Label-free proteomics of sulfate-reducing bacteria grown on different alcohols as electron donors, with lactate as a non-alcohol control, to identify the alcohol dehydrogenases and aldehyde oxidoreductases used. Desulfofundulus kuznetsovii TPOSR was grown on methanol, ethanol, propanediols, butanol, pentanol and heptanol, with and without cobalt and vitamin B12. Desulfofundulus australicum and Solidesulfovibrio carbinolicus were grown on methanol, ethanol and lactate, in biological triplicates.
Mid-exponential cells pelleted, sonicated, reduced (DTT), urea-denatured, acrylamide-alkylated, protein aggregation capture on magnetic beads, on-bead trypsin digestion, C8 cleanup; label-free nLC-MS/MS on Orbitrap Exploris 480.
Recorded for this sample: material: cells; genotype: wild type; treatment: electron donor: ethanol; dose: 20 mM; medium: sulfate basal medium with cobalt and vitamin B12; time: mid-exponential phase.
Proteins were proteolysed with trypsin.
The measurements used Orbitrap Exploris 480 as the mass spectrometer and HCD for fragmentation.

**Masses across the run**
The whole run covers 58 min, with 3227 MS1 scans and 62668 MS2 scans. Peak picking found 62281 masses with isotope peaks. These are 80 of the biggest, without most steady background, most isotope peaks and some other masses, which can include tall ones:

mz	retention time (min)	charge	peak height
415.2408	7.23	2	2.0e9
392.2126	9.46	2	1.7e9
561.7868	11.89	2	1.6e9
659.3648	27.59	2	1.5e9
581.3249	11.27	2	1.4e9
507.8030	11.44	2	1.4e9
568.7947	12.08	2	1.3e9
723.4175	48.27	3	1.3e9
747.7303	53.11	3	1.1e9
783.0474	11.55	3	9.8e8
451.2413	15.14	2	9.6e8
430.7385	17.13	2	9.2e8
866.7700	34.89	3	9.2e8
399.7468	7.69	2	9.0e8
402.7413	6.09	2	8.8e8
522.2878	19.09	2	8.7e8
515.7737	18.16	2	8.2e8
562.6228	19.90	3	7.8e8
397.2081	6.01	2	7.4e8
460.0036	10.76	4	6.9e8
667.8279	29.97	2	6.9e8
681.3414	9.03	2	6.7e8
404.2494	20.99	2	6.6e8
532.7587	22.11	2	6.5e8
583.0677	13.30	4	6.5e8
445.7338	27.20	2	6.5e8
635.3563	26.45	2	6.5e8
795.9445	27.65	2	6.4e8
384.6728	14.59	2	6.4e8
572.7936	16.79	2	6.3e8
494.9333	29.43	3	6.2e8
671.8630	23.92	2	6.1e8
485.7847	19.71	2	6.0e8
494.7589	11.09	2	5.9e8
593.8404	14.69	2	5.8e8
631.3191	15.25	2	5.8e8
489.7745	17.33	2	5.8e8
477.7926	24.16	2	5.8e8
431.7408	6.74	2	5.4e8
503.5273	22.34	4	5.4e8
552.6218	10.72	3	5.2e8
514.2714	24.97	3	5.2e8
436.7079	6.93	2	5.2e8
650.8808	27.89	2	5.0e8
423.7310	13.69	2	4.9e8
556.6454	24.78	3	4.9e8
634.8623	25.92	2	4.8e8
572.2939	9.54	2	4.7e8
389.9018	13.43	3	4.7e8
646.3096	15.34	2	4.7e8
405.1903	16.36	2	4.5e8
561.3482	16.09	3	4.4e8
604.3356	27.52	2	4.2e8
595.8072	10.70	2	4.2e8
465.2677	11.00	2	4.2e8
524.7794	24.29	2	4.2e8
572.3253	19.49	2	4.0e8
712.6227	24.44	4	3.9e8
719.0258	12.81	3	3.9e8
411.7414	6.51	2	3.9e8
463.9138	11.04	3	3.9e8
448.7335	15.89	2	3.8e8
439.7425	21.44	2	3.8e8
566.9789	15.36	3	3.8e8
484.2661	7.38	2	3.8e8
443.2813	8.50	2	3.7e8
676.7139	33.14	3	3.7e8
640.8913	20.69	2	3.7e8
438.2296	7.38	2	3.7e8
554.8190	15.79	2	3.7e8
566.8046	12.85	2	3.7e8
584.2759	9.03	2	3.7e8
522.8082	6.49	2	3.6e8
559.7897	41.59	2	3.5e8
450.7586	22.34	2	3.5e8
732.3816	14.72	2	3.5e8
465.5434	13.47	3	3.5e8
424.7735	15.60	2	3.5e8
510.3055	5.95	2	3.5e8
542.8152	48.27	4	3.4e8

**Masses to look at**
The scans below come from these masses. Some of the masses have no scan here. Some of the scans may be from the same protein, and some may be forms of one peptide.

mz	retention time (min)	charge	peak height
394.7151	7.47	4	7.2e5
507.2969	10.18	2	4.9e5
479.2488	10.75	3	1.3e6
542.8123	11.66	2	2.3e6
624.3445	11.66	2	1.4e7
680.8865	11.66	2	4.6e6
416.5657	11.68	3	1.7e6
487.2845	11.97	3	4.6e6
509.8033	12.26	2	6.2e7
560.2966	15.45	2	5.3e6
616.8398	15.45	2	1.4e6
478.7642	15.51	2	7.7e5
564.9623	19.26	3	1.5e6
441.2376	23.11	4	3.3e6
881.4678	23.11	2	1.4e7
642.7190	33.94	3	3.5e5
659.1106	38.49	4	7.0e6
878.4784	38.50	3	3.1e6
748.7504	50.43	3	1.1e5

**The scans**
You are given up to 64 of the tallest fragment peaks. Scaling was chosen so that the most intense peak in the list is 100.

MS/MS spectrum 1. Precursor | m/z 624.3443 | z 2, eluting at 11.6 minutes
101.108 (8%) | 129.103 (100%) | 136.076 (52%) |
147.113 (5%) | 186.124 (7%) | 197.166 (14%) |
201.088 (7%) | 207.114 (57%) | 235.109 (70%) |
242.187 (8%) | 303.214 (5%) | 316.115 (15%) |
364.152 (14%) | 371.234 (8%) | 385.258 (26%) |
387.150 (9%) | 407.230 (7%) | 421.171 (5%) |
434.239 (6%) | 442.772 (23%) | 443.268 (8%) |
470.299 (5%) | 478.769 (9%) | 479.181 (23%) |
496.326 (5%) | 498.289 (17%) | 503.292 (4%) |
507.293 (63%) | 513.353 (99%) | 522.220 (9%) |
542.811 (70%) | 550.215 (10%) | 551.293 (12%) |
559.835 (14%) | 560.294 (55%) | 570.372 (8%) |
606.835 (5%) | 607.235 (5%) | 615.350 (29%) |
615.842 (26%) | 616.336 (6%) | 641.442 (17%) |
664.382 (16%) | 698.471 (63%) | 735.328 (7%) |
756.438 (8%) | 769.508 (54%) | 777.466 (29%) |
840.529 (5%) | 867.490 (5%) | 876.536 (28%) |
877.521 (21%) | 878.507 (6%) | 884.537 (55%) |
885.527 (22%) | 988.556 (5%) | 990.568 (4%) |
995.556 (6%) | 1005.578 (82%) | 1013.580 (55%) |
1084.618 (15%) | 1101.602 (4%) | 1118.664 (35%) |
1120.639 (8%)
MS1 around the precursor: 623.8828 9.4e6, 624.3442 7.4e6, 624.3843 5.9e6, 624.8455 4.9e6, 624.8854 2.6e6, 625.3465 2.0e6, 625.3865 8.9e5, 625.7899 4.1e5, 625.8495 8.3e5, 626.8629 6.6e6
Peptide candidates:
#1 YAEDAGKPLRK - near certain, 99%
Interpreted peaks: {"147.11": "y_1 +K", "303.21": "y_2 +R", "513.35": "y_4 +PL", "698.47": "y_6 +GK", "769.51": "y_7 +A", "385.26": "y_7(2+)", "884.54": "y_8 +D", "442.77": "y_8(2+)", "1013.58": "y_9 +E", "507.29": "y_9(2+)", "1084.62": "y_10 +A", "542.81": "y_10(2+)", "235.11": "b_2 +YA", "364.15": "b_3 +E", "479.18": "b_4 +D", "550.22": "b_5 +A", "607.24": "b_6 +G", "735.33": "b_7 +K", "551.29": "b_10(2+) +PLR", "129.10": "y_1-18", "496.33": "y_4-17", "498.29": "y_9-18(2+)", "207.11": "a_2", "522.22": "a_5", "186.12": "internal-GK", "201.09": "internal-AE", "316.12": "internal-AED", "387.15": "internal-AEDA", "101.11": "K immonium", "136.08": "Y immonium"}

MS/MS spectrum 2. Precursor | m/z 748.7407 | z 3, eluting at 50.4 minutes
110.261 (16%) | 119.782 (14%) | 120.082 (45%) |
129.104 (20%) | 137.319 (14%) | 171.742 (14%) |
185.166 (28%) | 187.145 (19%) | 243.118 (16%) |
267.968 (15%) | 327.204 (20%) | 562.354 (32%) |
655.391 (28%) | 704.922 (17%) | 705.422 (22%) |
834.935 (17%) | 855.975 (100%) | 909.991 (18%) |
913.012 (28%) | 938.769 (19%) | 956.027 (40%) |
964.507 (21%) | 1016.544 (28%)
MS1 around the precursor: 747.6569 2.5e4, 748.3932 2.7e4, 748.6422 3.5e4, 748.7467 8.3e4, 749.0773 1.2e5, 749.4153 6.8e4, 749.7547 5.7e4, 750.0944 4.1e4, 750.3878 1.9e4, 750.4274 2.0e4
Peptide candidates:
#1 DAFSLGNMVADAEVGLLRPLR - very likely, 90%
Interpreted peaks: {"562.35": "y_10(2+)", "655.39": "y_12(2+) +AD", "704.92": "y_13(2+) +V", "855.98": "y_16(2+) +GNM", "956.03": "y_18(2+) +SL", "120.08": "F immonium", "705.42": "y_13(2+) 13C"}

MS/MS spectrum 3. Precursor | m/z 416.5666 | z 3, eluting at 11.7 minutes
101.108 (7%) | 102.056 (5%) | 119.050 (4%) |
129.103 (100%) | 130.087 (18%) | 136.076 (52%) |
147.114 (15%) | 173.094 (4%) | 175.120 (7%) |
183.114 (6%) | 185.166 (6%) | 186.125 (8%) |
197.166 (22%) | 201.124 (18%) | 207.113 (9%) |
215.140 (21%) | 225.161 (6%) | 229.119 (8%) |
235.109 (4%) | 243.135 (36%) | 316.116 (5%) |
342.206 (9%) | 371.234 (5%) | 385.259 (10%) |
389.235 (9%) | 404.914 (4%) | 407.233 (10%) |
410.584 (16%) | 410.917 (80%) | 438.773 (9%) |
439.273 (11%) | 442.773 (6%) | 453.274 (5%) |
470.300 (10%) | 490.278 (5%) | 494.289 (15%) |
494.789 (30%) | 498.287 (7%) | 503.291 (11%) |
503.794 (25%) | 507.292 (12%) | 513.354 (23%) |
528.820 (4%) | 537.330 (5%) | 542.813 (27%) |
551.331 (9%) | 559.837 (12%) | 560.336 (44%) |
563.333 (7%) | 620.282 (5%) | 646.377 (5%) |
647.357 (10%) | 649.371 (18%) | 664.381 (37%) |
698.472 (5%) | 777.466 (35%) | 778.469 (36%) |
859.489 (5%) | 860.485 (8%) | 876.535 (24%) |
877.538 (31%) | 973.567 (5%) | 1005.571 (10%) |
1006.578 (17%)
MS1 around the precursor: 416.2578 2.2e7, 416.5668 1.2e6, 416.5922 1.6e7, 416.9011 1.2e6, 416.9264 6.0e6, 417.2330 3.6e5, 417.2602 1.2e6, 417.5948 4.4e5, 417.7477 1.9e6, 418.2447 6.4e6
The same neutral mass as scan 1, at another charge and at about the same time. Recurring here: that scan's b_2, y_1, y_4, y_6, y_7(2+), y_8(2+), y_9(2+) and y_10(2+).
Peptide candidates:
#1 YAEDAGKPLRK - near certain, 99%
Interpreted peaks: {"147.11": "y_1 +K", "513.35": "y_4 +PLR", "698.47": "y_6 +GK", "385.26": "y_7(2+) +A", "442.77": "y_8(2+) +D", "507.29": "y_9(2+) +E", "542.81": "y_10(2+) +A", "235.11": "b_2 +YA", "129.10": "y_1-18", "130.09": "y_1-17", "498.29": "y_9-18(2+)", "207.11": "a_2", "101.11": "K immonium", "102.06": "E immonium", "136.08": "Y immonium"}

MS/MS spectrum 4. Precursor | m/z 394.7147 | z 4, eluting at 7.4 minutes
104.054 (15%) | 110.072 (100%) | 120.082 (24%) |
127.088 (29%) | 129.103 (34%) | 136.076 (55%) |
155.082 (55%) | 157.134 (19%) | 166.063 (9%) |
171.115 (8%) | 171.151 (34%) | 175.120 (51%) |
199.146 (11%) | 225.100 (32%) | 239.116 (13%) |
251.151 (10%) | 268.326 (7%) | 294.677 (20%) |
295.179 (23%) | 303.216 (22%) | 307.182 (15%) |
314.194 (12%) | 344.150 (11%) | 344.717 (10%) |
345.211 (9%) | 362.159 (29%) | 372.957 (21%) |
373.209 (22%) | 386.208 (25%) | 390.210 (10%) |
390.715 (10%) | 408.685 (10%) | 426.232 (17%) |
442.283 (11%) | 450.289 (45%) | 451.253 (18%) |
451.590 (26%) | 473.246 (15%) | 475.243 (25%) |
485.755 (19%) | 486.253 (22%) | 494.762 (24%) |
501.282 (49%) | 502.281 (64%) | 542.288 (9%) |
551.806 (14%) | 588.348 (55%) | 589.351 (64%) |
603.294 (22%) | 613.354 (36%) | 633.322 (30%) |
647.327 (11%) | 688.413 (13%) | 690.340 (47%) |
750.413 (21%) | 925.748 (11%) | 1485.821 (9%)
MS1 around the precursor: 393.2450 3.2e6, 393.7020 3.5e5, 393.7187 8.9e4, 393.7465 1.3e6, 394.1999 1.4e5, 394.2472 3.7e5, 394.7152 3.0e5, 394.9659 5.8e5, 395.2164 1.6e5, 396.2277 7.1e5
Peptide candidates:
#1 SHHLLHTHYFKR - near certain, 99%
Interpreted peaks: {"175.12": "y_1 +R", "303.22": "y_2 +K", "450.29": "y_3 +F", "613.35": "y_4 +Y", "307.18": "y_4(2+)", "750.41": "y_5 +H", "426.23": "y_6(2+) +T", "494.76": "y_7(2+) +H", "451.25": "y_10(3+) +HLL", "372.96": "y_11(4+) +H", "225.10": "b_2 +SH", "362.16": "b_3 +H", "475.24": "b_4 +L", "485.76": "y_7-18(2+)", "486.25": "y_7-17(2+)", "344.15": "b_3-18", "473.25": "b_8-18(2+)", "390.21": "prec-18(4+)", "239.12": "internal-HT", "251.15": "internal-HL", "110.07": "H immonium", "120.08": "F immonium", "136.08": "Y immonium", "373.21": "y_11(4+) 13C", "451.59": "y_10(3+) 13C"}

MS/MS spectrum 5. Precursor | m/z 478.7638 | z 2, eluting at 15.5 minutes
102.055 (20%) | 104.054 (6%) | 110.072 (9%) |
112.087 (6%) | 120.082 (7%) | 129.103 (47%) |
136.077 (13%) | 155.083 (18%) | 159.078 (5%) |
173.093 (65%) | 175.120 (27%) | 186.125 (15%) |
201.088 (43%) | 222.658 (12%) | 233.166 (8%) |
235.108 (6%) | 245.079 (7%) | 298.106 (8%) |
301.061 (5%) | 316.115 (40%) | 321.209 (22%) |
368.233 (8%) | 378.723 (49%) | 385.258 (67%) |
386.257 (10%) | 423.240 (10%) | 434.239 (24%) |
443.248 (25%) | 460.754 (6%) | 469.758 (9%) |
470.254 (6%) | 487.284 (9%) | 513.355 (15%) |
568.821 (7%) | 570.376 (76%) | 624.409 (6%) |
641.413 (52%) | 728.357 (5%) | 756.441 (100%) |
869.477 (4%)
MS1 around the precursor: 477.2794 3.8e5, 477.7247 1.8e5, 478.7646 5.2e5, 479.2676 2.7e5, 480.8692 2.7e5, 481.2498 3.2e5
Peptide candidates:
#1 AEDAGKPLR - near certain, 99%
Interpreted peaks: {"175.12": "y_1 +R", "385.26": "y_3 +PL", "513.36": "y_4 +K", "570.38": "y_5 +G", "641.41": "y_6 +A", "321.21": "y_6(2+)", "756.44": "y_7 +D", "378.72": "y_7(2+)", "443.25": "y_8(2+) +E", "201.09": "b_2 +AE", "316.12": "b_3 +D", "368.23": "y_3-17", "434.24": "y_8-18(2+)", "298.11": "b_3-18", "173.09": "a_2", "469.76": "prec-18(2+)", "470.25": "prec-17(2+)", "186.13": "internal-GK", "245.08": "internal-ED", "102.06": "E immonium", "112.09": "R-17 immonium"}

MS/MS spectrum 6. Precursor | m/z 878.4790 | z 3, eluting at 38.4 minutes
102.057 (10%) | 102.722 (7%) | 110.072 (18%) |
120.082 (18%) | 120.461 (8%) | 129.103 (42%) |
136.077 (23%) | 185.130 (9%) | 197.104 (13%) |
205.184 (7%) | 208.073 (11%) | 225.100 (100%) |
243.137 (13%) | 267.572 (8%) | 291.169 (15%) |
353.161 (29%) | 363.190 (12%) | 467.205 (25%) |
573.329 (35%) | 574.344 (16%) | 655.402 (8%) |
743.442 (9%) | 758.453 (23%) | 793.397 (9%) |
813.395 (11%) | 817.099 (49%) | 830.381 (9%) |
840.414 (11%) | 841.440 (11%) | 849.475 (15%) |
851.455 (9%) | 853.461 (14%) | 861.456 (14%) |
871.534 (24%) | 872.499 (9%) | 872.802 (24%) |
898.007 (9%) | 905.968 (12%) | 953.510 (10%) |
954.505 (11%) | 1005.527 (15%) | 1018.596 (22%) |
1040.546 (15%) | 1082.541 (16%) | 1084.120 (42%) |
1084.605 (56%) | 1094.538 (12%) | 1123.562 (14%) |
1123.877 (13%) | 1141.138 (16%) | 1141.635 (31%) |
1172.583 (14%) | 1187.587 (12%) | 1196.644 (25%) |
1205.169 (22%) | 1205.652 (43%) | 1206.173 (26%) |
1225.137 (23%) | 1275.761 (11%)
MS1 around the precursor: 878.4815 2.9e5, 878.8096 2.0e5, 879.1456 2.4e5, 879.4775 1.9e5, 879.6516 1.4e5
Peptide candidates:
#1 SHQNPYIIELYEKFLGKPLSEK - very likely, 90%
Interpreted peaks: {"363.19": "y_3 +SEK", "573.33": "y_5 +PL", "758.45": "y_7 +GK", "871.53": "y_8 +L", "1018.60": "y_9 +F", "1275.76": "y_11 +EK", "1084.12": "y_18(2+)", "1141.14": "y_19(2+) +N", "1205.17": "y_20(2+) +Q", "849.48": "y_21(3+) +H", "225.10": "b_2 +SH", "353.16": "b_3 +Q", "467.21": "b_4 +N", "840.41": "b_7 +PYI", "1082.54": "b_9 +IE", "129.10": "y_1-18", "1196.64": "y_20-17(2+)", "197.10": "a_2", "872.80": "prec-17(3+)", "243.14": "internal-IE", "102.06": "E immonium", "110.07": "H immonium", "120.08": "F immonium", "136.08": "Y immonium", "1141.64": "y_19(2+) 13C"}

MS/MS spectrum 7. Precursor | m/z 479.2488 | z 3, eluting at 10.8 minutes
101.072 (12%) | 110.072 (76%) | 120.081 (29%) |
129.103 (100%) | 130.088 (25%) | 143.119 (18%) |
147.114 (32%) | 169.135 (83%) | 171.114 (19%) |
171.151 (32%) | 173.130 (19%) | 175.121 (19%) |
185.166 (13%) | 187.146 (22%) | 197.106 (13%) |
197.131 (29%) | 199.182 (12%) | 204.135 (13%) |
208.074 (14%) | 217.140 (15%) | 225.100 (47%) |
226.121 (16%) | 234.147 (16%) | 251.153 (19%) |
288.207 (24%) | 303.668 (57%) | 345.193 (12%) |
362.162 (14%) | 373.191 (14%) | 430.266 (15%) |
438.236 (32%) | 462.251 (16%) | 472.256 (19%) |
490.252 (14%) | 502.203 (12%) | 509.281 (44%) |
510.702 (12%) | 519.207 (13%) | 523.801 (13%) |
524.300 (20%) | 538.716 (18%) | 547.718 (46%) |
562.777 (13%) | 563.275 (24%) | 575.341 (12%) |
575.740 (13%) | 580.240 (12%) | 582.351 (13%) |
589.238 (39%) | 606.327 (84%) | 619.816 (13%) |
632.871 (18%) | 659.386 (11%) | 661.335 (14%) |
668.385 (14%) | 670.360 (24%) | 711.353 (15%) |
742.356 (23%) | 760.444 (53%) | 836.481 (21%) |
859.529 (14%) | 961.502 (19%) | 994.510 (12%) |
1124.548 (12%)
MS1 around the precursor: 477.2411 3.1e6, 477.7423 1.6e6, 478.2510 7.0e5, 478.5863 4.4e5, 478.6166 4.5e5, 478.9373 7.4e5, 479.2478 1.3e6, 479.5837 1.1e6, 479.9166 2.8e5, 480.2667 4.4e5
Peptide candidates:
#1 SHHLLHTH[+15.9949]YFK - likely, 70%
Interpreted peaks: {"147.11": "y_1 +K", "711.35": "y_5", "961.50": "y_7 +LH", "606.33": "y_9(2+) +HL", "225.10": "b_2 +SH", "362.16": "b_3 +H", "490.25": "b_8(2+)", "129.10": "y_1-18", "130.09": "y_1-17", "472.26": "y_7-18(2+)", "1124.55": "b_9-18", "562.78": "b_9-18(2+)", "197.11": "a_2", "110.07": "H immonium", "120.08": "F immonium"}

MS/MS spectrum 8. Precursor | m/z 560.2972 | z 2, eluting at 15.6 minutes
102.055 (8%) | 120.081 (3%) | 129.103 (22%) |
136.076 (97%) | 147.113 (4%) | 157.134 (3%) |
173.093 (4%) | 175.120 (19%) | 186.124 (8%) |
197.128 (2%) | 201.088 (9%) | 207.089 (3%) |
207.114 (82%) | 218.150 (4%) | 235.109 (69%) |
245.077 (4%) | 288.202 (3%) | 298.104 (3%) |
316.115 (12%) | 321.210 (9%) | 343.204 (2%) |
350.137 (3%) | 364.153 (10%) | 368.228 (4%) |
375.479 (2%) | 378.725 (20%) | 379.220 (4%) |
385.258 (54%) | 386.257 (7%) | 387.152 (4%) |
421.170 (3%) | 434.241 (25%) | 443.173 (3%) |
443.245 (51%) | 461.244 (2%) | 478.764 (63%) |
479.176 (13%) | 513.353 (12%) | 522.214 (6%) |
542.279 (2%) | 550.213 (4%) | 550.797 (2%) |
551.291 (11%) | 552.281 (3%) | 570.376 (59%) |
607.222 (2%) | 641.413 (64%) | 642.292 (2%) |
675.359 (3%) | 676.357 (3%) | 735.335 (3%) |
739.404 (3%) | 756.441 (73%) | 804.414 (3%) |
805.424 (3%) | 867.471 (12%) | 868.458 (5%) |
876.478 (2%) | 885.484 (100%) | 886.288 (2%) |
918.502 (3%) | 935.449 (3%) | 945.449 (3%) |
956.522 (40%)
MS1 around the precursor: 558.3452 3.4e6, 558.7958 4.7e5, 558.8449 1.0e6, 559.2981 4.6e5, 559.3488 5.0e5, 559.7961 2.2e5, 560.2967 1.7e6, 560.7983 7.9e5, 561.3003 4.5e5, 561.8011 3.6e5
Against scan 1, the neutral mass is about 128.09 Da lighter. The peaks in common include scan 1's b_2, b_3, b_4, b_5 and b_7. Moved by the same mass, divided by the ion's charge: that scan's y_2 to 175.12 (y_1 here), y_4 to 385.26 (y_3 here), y_6 to 570.38 (y_5 here), y_7 to 641.41 (y_6 here), y_7(2+) to 321.21 (y_6(2+) here).
Peptide candidates:
#1 YAEDAGKPLR - near certain, 99%
Interpreted peaks: {"175.12": "y_1 +R", "288.20": "y_2 +L", "385.26": "y_3 +P", "513.35": "y_4 +K", "570.38": "y_5 +G", "641.41": "y_6 +A", "321.21": "y_6(2+)", "756.44": "y_7 +D", "378.73": "y_7(2+)", "885.48": "y_8 +E", "443.25": "y_8(2+)", "956.52": "y_9 +A", "478.76": "y_9(2+)", "235.11": "b_2 +YA", "364.15": "b_3 +E", "479.18": "b_4 +D", "550.21": "b_5 +A", "735.34": "b_7 +GK", "368.23": "y_3-17", "867.47": "y_8-18", "868.46": "y_8-17", "434.24": "y_8-18(2+)", "207.11": "a_2", "551.29": "prec-18(2+)", "173.09": "internal-AE-28", "186.12": "internal-GK", "201.09": "internal-AE", "245.08": "internal-ED", "298.10": "internal-AED-18", "316.12": "internal-AED", "387.15": "internal-AEDA", "102.06": "E immonium", "136.08": "Y immonium"}

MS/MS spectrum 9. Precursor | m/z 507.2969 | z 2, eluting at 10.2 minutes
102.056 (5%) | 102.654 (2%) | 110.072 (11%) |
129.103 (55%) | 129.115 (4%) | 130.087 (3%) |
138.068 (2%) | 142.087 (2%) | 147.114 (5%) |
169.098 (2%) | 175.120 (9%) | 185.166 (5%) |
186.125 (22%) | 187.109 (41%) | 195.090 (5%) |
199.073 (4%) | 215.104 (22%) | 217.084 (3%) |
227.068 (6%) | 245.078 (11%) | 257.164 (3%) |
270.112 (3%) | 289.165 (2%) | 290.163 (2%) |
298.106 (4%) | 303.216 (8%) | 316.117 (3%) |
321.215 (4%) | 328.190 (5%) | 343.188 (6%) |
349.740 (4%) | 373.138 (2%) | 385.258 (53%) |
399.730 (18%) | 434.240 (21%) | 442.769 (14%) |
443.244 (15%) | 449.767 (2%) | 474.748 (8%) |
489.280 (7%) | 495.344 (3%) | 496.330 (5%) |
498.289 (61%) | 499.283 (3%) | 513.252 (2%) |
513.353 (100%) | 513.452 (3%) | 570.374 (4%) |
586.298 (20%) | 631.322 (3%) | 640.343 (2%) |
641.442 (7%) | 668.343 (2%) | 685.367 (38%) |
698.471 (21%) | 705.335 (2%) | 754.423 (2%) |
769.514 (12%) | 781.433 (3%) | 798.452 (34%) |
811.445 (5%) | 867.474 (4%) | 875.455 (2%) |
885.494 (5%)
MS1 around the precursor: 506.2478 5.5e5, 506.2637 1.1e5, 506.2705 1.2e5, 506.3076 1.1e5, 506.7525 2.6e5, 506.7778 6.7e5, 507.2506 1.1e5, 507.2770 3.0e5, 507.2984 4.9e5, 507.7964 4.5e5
Compared with scan 1, the neutral mass is about 234.09 Da lighter. Shared peaks include that scan's y_1, y_2, y_4, y_6, y_7, y_7(2+) and y_8(2+). Moved by the same mass, divided by the ion's charge: that scan's b_5 to 316.12 (b_3 here), b_6 to 373.14 (b_4 here), b_10(2+) to 434.24 (b_8(2+) here).
Peptide candidates:
#1 EDAGKPLRK - very likely, 90%
Interpreted peaks: {"147.11": "y_1 +K", "303.22": "y_2 +R", "513.35": "y_4 +PL", "698.47": "y_6 +GK", "349.74": "y_6(2+)", "769.51": "y_7 +A", "385.26": "y_7(2+)", "442.77": "y_8(2+) +D", "245.08": "b_2 +ED", "316.12": "b_3 +A", "373.14": "b_4 +G", "867.47": "b_8", "434.24": "b_8(2+)", "129.10": "y_1-18", "130.09": "y_1-17", "495.34": "y_4-18", "496.33": "y_4-17", "227.07": "b_2-18", "298.11": "b_3-18", "102.06": "a_1", "217.08": "a_2", "498.29": "prec-18(2+)", "186.13": "internal-GK", "257.16": "internal-AGK", "129.12": "R immonium"}

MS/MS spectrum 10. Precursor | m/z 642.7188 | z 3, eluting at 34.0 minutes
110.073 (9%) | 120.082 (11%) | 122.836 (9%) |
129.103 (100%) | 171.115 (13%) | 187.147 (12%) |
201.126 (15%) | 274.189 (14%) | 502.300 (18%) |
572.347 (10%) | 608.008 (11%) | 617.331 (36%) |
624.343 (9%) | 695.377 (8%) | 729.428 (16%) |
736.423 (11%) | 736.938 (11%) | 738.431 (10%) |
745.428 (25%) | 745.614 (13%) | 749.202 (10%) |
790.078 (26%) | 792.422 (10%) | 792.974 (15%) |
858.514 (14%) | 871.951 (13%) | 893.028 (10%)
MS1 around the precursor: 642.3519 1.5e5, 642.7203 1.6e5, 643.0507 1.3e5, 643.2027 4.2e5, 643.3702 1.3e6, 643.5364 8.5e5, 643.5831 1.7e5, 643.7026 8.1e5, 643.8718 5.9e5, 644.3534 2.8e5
Peptide candidates: unidentified

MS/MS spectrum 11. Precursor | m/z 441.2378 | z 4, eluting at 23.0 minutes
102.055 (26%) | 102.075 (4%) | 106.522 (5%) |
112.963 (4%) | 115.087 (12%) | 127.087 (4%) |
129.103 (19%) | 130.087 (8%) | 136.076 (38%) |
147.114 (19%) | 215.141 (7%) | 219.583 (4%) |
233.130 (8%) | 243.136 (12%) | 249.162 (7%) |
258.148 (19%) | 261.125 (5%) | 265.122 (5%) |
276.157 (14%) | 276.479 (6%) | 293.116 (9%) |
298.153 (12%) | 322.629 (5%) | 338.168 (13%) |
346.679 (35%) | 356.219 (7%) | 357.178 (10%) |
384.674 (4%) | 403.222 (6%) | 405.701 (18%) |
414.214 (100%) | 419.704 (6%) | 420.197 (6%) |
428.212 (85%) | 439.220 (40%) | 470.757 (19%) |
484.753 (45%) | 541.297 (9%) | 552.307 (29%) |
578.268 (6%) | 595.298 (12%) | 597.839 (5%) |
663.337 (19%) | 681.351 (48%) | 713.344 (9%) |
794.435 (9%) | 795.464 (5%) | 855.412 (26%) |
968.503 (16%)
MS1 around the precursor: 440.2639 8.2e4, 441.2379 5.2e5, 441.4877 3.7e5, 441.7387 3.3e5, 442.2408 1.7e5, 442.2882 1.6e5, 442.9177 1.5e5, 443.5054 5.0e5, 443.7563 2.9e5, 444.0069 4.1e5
Peptide candidates:
#1 KSHQNPYIIELYEK - near certain, 99%
Interpreted peaks: {"147.11": "y_1 +K", "276.16": "y_2 +E", "439.22": "y_3 +Y", "552.31": "y_4 +L", "681.35": "y_5 +E", "794.44": "y_6 +I", "595.30": "b_5", "298.15": "b_5(2+)", "346.68": "b_6(2+) +P", "855.41": "b_7 +Y", "428.21": "b_7(2+)", "968.50": "b_8 +I", "484.75": "b_8(2+)", "541.30": "b_9(2+) +I", "129.10": "y_1-18", "130.09": "y_1-17", "258.15": "y_2-18", "663.34": "y_5-18", "578.27": "b_5-17", "338.17": "b_6-17(2+)", "215.14": "internal-IE-28", "233.13": "internal-PY-28", "243.14": "internal-IE", "261.13": "internal-PY", "265.12": "internal-YE-28", "293.12": "internal-YE", "356.22": "internal-IIE", "102.06": "E immonium", "136.08": "Y immonium"}

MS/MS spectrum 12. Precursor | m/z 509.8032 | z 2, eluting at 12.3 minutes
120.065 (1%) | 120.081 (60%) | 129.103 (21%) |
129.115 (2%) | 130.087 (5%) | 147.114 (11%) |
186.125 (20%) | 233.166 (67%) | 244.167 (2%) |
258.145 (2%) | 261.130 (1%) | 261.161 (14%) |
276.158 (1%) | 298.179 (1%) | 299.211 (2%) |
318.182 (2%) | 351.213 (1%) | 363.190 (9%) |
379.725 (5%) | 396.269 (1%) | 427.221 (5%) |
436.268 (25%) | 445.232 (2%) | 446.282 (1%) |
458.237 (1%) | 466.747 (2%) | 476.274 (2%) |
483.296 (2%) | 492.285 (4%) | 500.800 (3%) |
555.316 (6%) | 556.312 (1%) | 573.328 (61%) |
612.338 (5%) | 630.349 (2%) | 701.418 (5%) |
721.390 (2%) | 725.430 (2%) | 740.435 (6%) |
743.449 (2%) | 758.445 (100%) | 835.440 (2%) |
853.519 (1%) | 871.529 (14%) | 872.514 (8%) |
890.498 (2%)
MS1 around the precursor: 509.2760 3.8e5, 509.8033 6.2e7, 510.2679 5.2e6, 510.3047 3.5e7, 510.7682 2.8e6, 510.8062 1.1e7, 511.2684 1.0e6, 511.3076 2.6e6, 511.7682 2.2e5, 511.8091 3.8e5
Relative to scan 6, this peptide measures about 1614.82 Da lighter. Shared peaks include scan 6's y_3, y_5, y_7 and y_8.
Peptide candidates:
#1 FLGKPLSEK - near certain, 99%
Interpreted peaks: {"147.11": "y_1 +K", "276.16": "y_2 +E", "363.19": "y_3 +S", "476.27": "y_4 +L", "573.33": "y_5 +P", "701.42": "y_6 +K", "351.21": "y_6(2+)", "758.45": "y_7 +G", "379.73": "y_7(2+)", "871.53": "y_8 +L", "436.27": "y_8(2+)", "261.16": "b_2 +FL", "318.18": "b_3 +G", "446.28": "b_4 +K", "743.45": "b_7 +PLS", "129.10": "y_1-18", "130.09": "y_1-17", "258.15": "y_2-18", "555.32": "y_5-18", "740.44": "y_7-18", "853.52": "y_8-18", "233.17": "a_2", "500.80": "prec-18(2+)", "186.13": "internal-GK", "298.18": "internal-PLS", "299.21": "internal-LGK", "427.22": "internal-PLSE", "120.08": "F immonium"}

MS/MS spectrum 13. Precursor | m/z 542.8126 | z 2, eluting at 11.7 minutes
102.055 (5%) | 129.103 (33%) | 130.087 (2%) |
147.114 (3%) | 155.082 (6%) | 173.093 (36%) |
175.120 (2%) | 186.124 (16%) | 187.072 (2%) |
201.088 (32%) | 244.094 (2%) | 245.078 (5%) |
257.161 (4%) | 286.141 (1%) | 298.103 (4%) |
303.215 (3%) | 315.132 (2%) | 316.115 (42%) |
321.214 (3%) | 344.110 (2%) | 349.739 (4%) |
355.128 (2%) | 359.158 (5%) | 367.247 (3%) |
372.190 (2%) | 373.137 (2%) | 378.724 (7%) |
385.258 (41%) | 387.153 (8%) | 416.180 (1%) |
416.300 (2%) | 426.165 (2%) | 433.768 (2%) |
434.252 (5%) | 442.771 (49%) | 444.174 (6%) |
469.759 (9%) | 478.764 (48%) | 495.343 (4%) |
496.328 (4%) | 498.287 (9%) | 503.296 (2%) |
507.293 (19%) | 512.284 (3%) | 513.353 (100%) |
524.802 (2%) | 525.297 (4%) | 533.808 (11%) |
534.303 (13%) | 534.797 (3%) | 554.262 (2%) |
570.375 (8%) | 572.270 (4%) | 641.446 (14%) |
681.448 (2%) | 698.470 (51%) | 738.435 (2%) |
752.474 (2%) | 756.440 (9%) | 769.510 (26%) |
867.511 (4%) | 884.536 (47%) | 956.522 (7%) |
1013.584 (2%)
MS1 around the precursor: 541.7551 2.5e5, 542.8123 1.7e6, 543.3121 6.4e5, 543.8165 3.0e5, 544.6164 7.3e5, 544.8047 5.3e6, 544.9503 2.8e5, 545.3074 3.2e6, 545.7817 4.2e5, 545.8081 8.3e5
Compared with scan 9, this peptide measures about 71.03 Da heavier. The peaks in common include that scan's y_1, y_2, y_4, y_6, y_6(2+), y_7, y_7(2+) and y_8(2+). Shifted by that mass, divided by the ion's charge: scan 9's b_2 to 316.12 (b_3 here), b_3 to 387.15 (b_4 here), b_4 to 444.17 (b_5 here), b_8(2+) to 469.76 (b_9(2+) here).
Peptide candidates:
#1 AEDAGKPLRK - near certain, 99%
Interpreted peaks: {"147.11": "y_1 +K", "303.22": "y_2 +R", "416.30": "y_3 +L", "513.35": "y_4 +P", "641.45": "y_5 +K", "698.47": "y_6 +G", "349.74": "y_6(2+)", "769.51": "y_7 +A", "385.26": "y_7(2+)", "884.54": "y_8 +D", "442.77": "y_8(2+)", "1013.58": "y_9 +E", "507.29": "y_9(2+)", "201.09": "b_2 +AE", "316.12": "b_3 +D", "387.15": "b_4 +A", "444.17": "b_5 +G", "572.27": "b_6 +K", "469.76": "b_9(2+) +PLR", "129.10": "y_1-18", "130.09": "y_1-17", "495.34": "y_4-18", "496.33": "y_4-17", "681.45": "y_6-17", "867.51": "y_8-17", "433.77": "y_8-18(2+)", "498.29": "y_9-18(2+)", "298.10": "b_3-18", "426.17": "b_5-18", "554.26": "b_6-18", "173.09": "a_2", "359.16": "a_4", "416.18": "a_5", "533.81": "prec-18(2+)", "534.30": "prec-17(2+)", "186.12": "internal-GK", "187.07": "internal-DA", "244.09": "internal-DAG", "245.08": "internal-ED", "257.16": "internal-AGK", "367.25": "internal-PLR", "372.19": "internal-DAGK", "373.14": "internal-EDAG", "102.06": "E immonium"}

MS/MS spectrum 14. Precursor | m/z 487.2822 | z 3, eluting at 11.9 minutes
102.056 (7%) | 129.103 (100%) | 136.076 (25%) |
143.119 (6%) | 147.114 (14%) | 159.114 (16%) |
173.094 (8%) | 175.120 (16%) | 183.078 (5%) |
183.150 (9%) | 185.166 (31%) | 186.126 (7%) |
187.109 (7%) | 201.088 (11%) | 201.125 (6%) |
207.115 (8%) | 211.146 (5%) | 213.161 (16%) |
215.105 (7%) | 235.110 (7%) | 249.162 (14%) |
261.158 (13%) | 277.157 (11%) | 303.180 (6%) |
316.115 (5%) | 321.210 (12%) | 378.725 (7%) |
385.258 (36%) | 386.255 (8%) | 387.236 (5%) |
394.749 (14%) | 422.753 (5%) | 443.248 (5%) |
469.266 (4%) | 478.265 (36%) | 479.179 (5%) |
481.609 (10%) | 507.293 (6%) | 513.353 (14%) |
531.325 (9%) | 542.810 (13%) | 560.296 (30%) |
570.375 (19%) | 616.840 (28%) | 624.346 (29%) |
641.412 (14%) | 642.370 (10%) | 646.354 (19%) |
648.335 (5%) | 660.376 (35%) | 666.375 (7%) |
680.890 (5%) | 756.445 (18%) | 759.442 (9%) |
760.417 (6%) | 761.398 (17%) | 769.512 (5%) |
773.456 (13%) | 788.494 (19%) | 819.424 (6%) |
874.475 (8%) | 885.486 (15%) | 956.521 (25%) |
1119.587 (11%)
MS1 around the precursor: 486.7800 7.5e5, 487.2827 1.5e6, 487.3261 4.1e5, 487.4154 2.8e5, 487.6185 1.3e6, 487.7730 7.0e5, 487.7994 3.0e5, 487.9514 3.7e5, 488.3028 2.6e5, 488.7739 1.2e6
Relative to scan 3, this peptide measures about 212.15 Da heavier. Shared peaks include scan 3's y_1, y_4, y_7(2+), y_9(2+) and y_10(2+).
Peptide candidates:
#1 VLYAEDAGKPLRK - near certain, 98%
Interpreted peaks: {"147.11": "y_1 +K", "513.35": "y_4 +PLR", "769.51": "y_7 +AGK", "385.26": "y_7(2+)", "507.29": "y_9(2+) +ED", "542.81": "y_10(2+) +A", "624.35": "y_11(2+) +Y", "680.89": "y_12(2+) +L", "213.16": "b_2 +VL", "129.10": "y_1-18", "185.17": "a_2", "481.61": "prec-17(3+)", "316.12": "internal-AED", "479.18": "internal-YAED", "102.06": "E immonium", "136.08": "Y immonium"}

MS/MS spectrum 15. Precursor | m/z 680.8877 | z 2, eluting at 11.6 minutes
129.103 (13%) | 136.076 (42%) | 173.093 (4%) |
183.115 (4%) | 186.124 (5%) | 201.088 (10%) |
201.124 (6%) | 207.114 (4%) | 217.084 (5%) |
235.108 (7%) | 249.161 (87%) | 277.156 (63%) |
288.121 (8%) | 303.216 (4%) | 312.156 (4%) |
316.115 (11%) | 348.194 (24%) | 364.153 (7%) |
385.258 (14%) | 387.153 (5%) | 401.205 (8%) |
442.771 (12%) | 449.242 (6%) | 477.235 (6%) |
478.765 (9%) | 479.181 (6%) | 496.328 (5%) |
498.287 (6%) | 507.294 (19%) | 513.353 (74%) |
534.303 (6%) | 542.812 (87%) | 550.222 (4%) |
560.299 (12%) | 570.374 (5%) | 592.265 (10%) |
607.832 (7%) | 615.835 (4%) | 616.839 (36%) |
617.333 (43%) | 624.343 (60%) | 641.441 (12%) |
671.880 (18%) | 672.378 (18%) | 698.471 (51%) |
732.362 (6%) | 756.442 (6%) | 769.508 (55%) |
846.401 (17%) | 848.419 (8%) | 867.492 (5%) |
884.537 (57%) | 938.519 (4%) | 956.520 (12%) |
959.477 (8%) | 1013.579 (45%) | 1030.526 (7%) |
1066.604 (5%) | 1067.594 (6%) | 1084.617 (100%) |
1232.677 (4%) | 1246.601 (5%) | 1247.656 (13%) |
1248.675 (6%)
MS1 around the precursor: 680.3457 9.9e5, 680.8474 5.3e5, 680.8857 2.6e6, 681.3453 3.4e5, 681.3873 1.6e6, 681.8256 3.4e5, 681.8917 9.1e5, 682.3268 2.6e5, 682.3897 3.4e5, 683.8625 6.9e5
Relative to scan 14, the neutral mass is about 99.06 Da lighter. The peaks in common include scan 14's y_4, y_7, y_7(2+), y_9(2+), y_10(2+) and y_11(2+).
Peptide candidates:
#1 LYAEDAGKPLRK - near certain, 99%
Interpreted peaks: {"303.22": "y_2 +RK", "513.35": "y_4 +PL", "698.47": "y_6 +GK", "769.51": "y_7 +A", "385.26": "y_7(2+)", "884.54": "y_8 +D", "442.77": "y_8(2+)", "1013.58": "y_9 +E", "507.29": "y_9(2+)", "1084.62": "y_10 +A", "542.81": "y_10(2+)", "624.34": "y_11(2+) +Y", "277.16": "b_2 +LY", "348.19": "b_3 +A", "477.24": "b_4 +E", "592.27": "b_5 +D", "848.42": "b_8 +AGK", "607.83": "b_11(2+) +PLR", "129.10": "y_1-18", "496.33": "y_4-17", "498.29": "y_9-18(2+)", "1066.60": "y_10-18", "1067.59": "y_10-17", "534.30": "y_10-17(2+)", "615.84": "y_11-17(2+)", "249.16": "a_2", "449.24": "a_4", "671.88": "prec-18(2+)", "672.38": "prec-17(2+)", "173.09": "internal-AE-28", "186.12": "internal-GK", "201.09": "internal-AE", "207.11": "internal-YA-28", "235.11": "internal-YA", "316.12": "internal-AED", "364.15": "internal-YAE", "387.15": "internal-AEDA", "479.18": "internal-YAED", "136.08": "Y immonium"}

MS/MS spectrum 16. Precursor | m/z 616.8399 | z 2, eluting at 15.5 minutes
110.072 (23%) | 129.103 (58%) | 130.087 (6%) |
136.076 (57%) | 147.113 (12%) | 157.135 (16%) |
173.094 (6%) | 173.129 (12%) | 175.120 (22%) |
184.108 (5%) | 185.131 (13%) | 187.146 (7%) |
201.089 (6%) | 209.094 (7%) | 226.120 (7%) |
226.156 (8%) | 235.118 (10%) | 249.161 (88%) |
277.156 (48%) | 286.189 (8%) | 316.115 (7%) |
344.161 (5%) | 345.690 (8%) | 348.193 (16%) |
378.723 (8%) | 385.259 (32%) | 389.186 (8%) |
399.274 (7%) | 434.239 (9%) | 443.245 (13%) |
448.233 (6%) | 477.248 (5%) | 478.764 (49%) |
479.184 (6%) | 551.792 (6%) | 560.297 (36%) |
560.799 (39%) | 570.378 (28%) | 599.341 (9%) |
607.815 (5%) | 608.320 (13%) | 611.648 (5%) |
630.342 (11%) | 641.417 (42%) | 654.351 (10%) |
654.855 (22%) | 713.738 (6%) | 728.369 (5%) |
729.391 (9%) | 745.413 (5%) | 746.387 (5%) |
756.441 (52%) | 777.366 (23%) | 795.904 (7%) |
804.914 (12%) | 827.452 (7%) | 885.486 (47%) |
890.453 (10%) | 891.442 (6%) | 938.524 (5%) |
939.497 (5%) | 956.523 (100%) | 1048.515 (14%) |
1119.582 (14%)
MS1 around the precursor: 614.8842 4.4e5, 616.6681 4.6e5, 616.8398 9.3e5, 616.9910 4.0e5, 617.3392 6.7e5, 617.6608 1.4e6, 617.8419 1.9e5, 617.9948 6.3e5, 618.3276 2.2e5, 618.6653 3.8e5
Compared with scan 8, the neutral mass is about 113.09 Da heavier. The two peak together, so the shorter may have broken off the longer in the ion source. Shared peaks include scan 8's y_5, y_6, y_7, y_7(2+), y_8, y_8(2+), y_9 and y_9(2+). Moved by the same mass: that scan's b_2 to 348.19 (b_3 here).
Peptide candidates:
#1 LYAEDAGKPLR - near certain, 99%
Interpreted peaks: {"175.12": "y_1 +R", "385.26": "y_3 +PL", "570.38": "y_5 +GK", "641.42": "y_6 +A", "756.44": "y_7 +D", "378.72": "y_7(2+)", "885.49": "y_8 +E", "443.25": "y_8(2+)", "956.52": "y_9 +A", "478.76": "y_9(2+)", "1119.58": "y_10 +Y", "560.30": "y_10(2+)", "277.16": "b_2 +LY", "348.19": "b_3 +A", "434.24": "y_8-18(2+)", "939.50": "y_9-17", "249.16": "a_2", "608.32": "prec-17(2+)", "173.09": "internal-AE-28", "201.09": "internal-AE", "226.16": "internal-KP", "316.12": "internal-AED", "479.18": "internal-YAED", "136.08": "Y immonium", "560.80": "y_10(2+) 13C"}

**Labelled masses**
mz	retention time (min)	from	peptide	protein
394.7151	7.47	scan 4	SHHLLHTHYFKR	NADH:ubiquinone oxidoreductase (A0A4V0YQC9)
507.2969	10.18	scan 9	EDAGKPLRK	NADH:ubiquinone oxidoreductase (A0A4V0YQC9)
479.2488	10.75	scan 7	SHHLLHTH[+15.9949]YFK (uncertain)	NADH:ubiquinone oxidoreductase (A0A4V0YQC9), if the peptide is right
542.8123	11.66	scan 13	AEDAGKPLRK	NADH:ubiquinone oxidoreductase (A0A4V0YQC9)
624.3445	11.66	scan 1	YAEDAGKPLRK	NADH:ubiquinone oxidoreductase (A0A4V0YQC9)
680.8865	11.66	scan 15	LYAEDAGKPLRK	NADH:ubiquinone oxidoreductase (A0A4V0YQC9)
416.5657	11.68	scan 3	YAEDAGKPLRK	NADH:ubiquinone oxidoreductase (A0A4V0YQC9)
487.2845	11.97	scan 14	VLYAEDAGKPLRK	NADH:ubiquinone oxidoreductase (A0A4V0YQC9)
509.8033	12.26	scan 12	FLGKPLSEK	NADH:ubiquinone oxidoreductase (A0A4V0YQC9)
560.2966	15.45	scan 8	YAEDAGKPLR	NADH:ubiquinone oxidoreductase (A0A4V0YQC9)
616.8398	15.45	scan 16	LYAEDAGKPLR	NADH:ubiquinone oxidoreductase (A0A4V0YQC9)
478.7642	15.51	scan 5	AEDAGKPLR	NADH:ubiquinone oxidoreductase (A0A4V0YQC9)
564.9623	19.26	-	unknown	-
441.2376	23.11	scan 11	KSHQNPYIIELYEK	NADH:ubiquinone oxidoreductase (A0A4V0YQC9)
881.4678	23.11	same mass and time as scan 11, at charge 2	KSHQNPYIIELYEK	NADH:ubiquinone oxidoreductase (A0A4V0YQC9)
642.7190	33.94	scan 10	unknown	-
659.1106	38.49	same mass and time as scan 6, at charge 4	SHQNPYIIELYEKFLGKPLSEK	NADH:ubiquinone oxidoreductase (A0A4V0YQC9)
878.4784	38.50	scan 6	SHQNPYIIELYEKFLGKPLSEK	NADH:ubiquinone oxidoreductase (A0A4V0YQC9)
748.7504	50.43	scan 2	DAFSLGNMVADAEVGLLRPLR	Glycosyltransferase (A0A4P6HSX2)

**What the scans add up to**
- Scans 1, 3, 4, 5, 6, 8, 9, 11, 12, 13, 14, 15 and 16: 12 peptides of NADH:ubiquinone oxidoreductase (C3Y92_00840, A0A4V0YQC9, Solidesulfovibrio carbinolicus). These scans cover residues 536-582 of its 585 residues. Scan 7 may belong here too.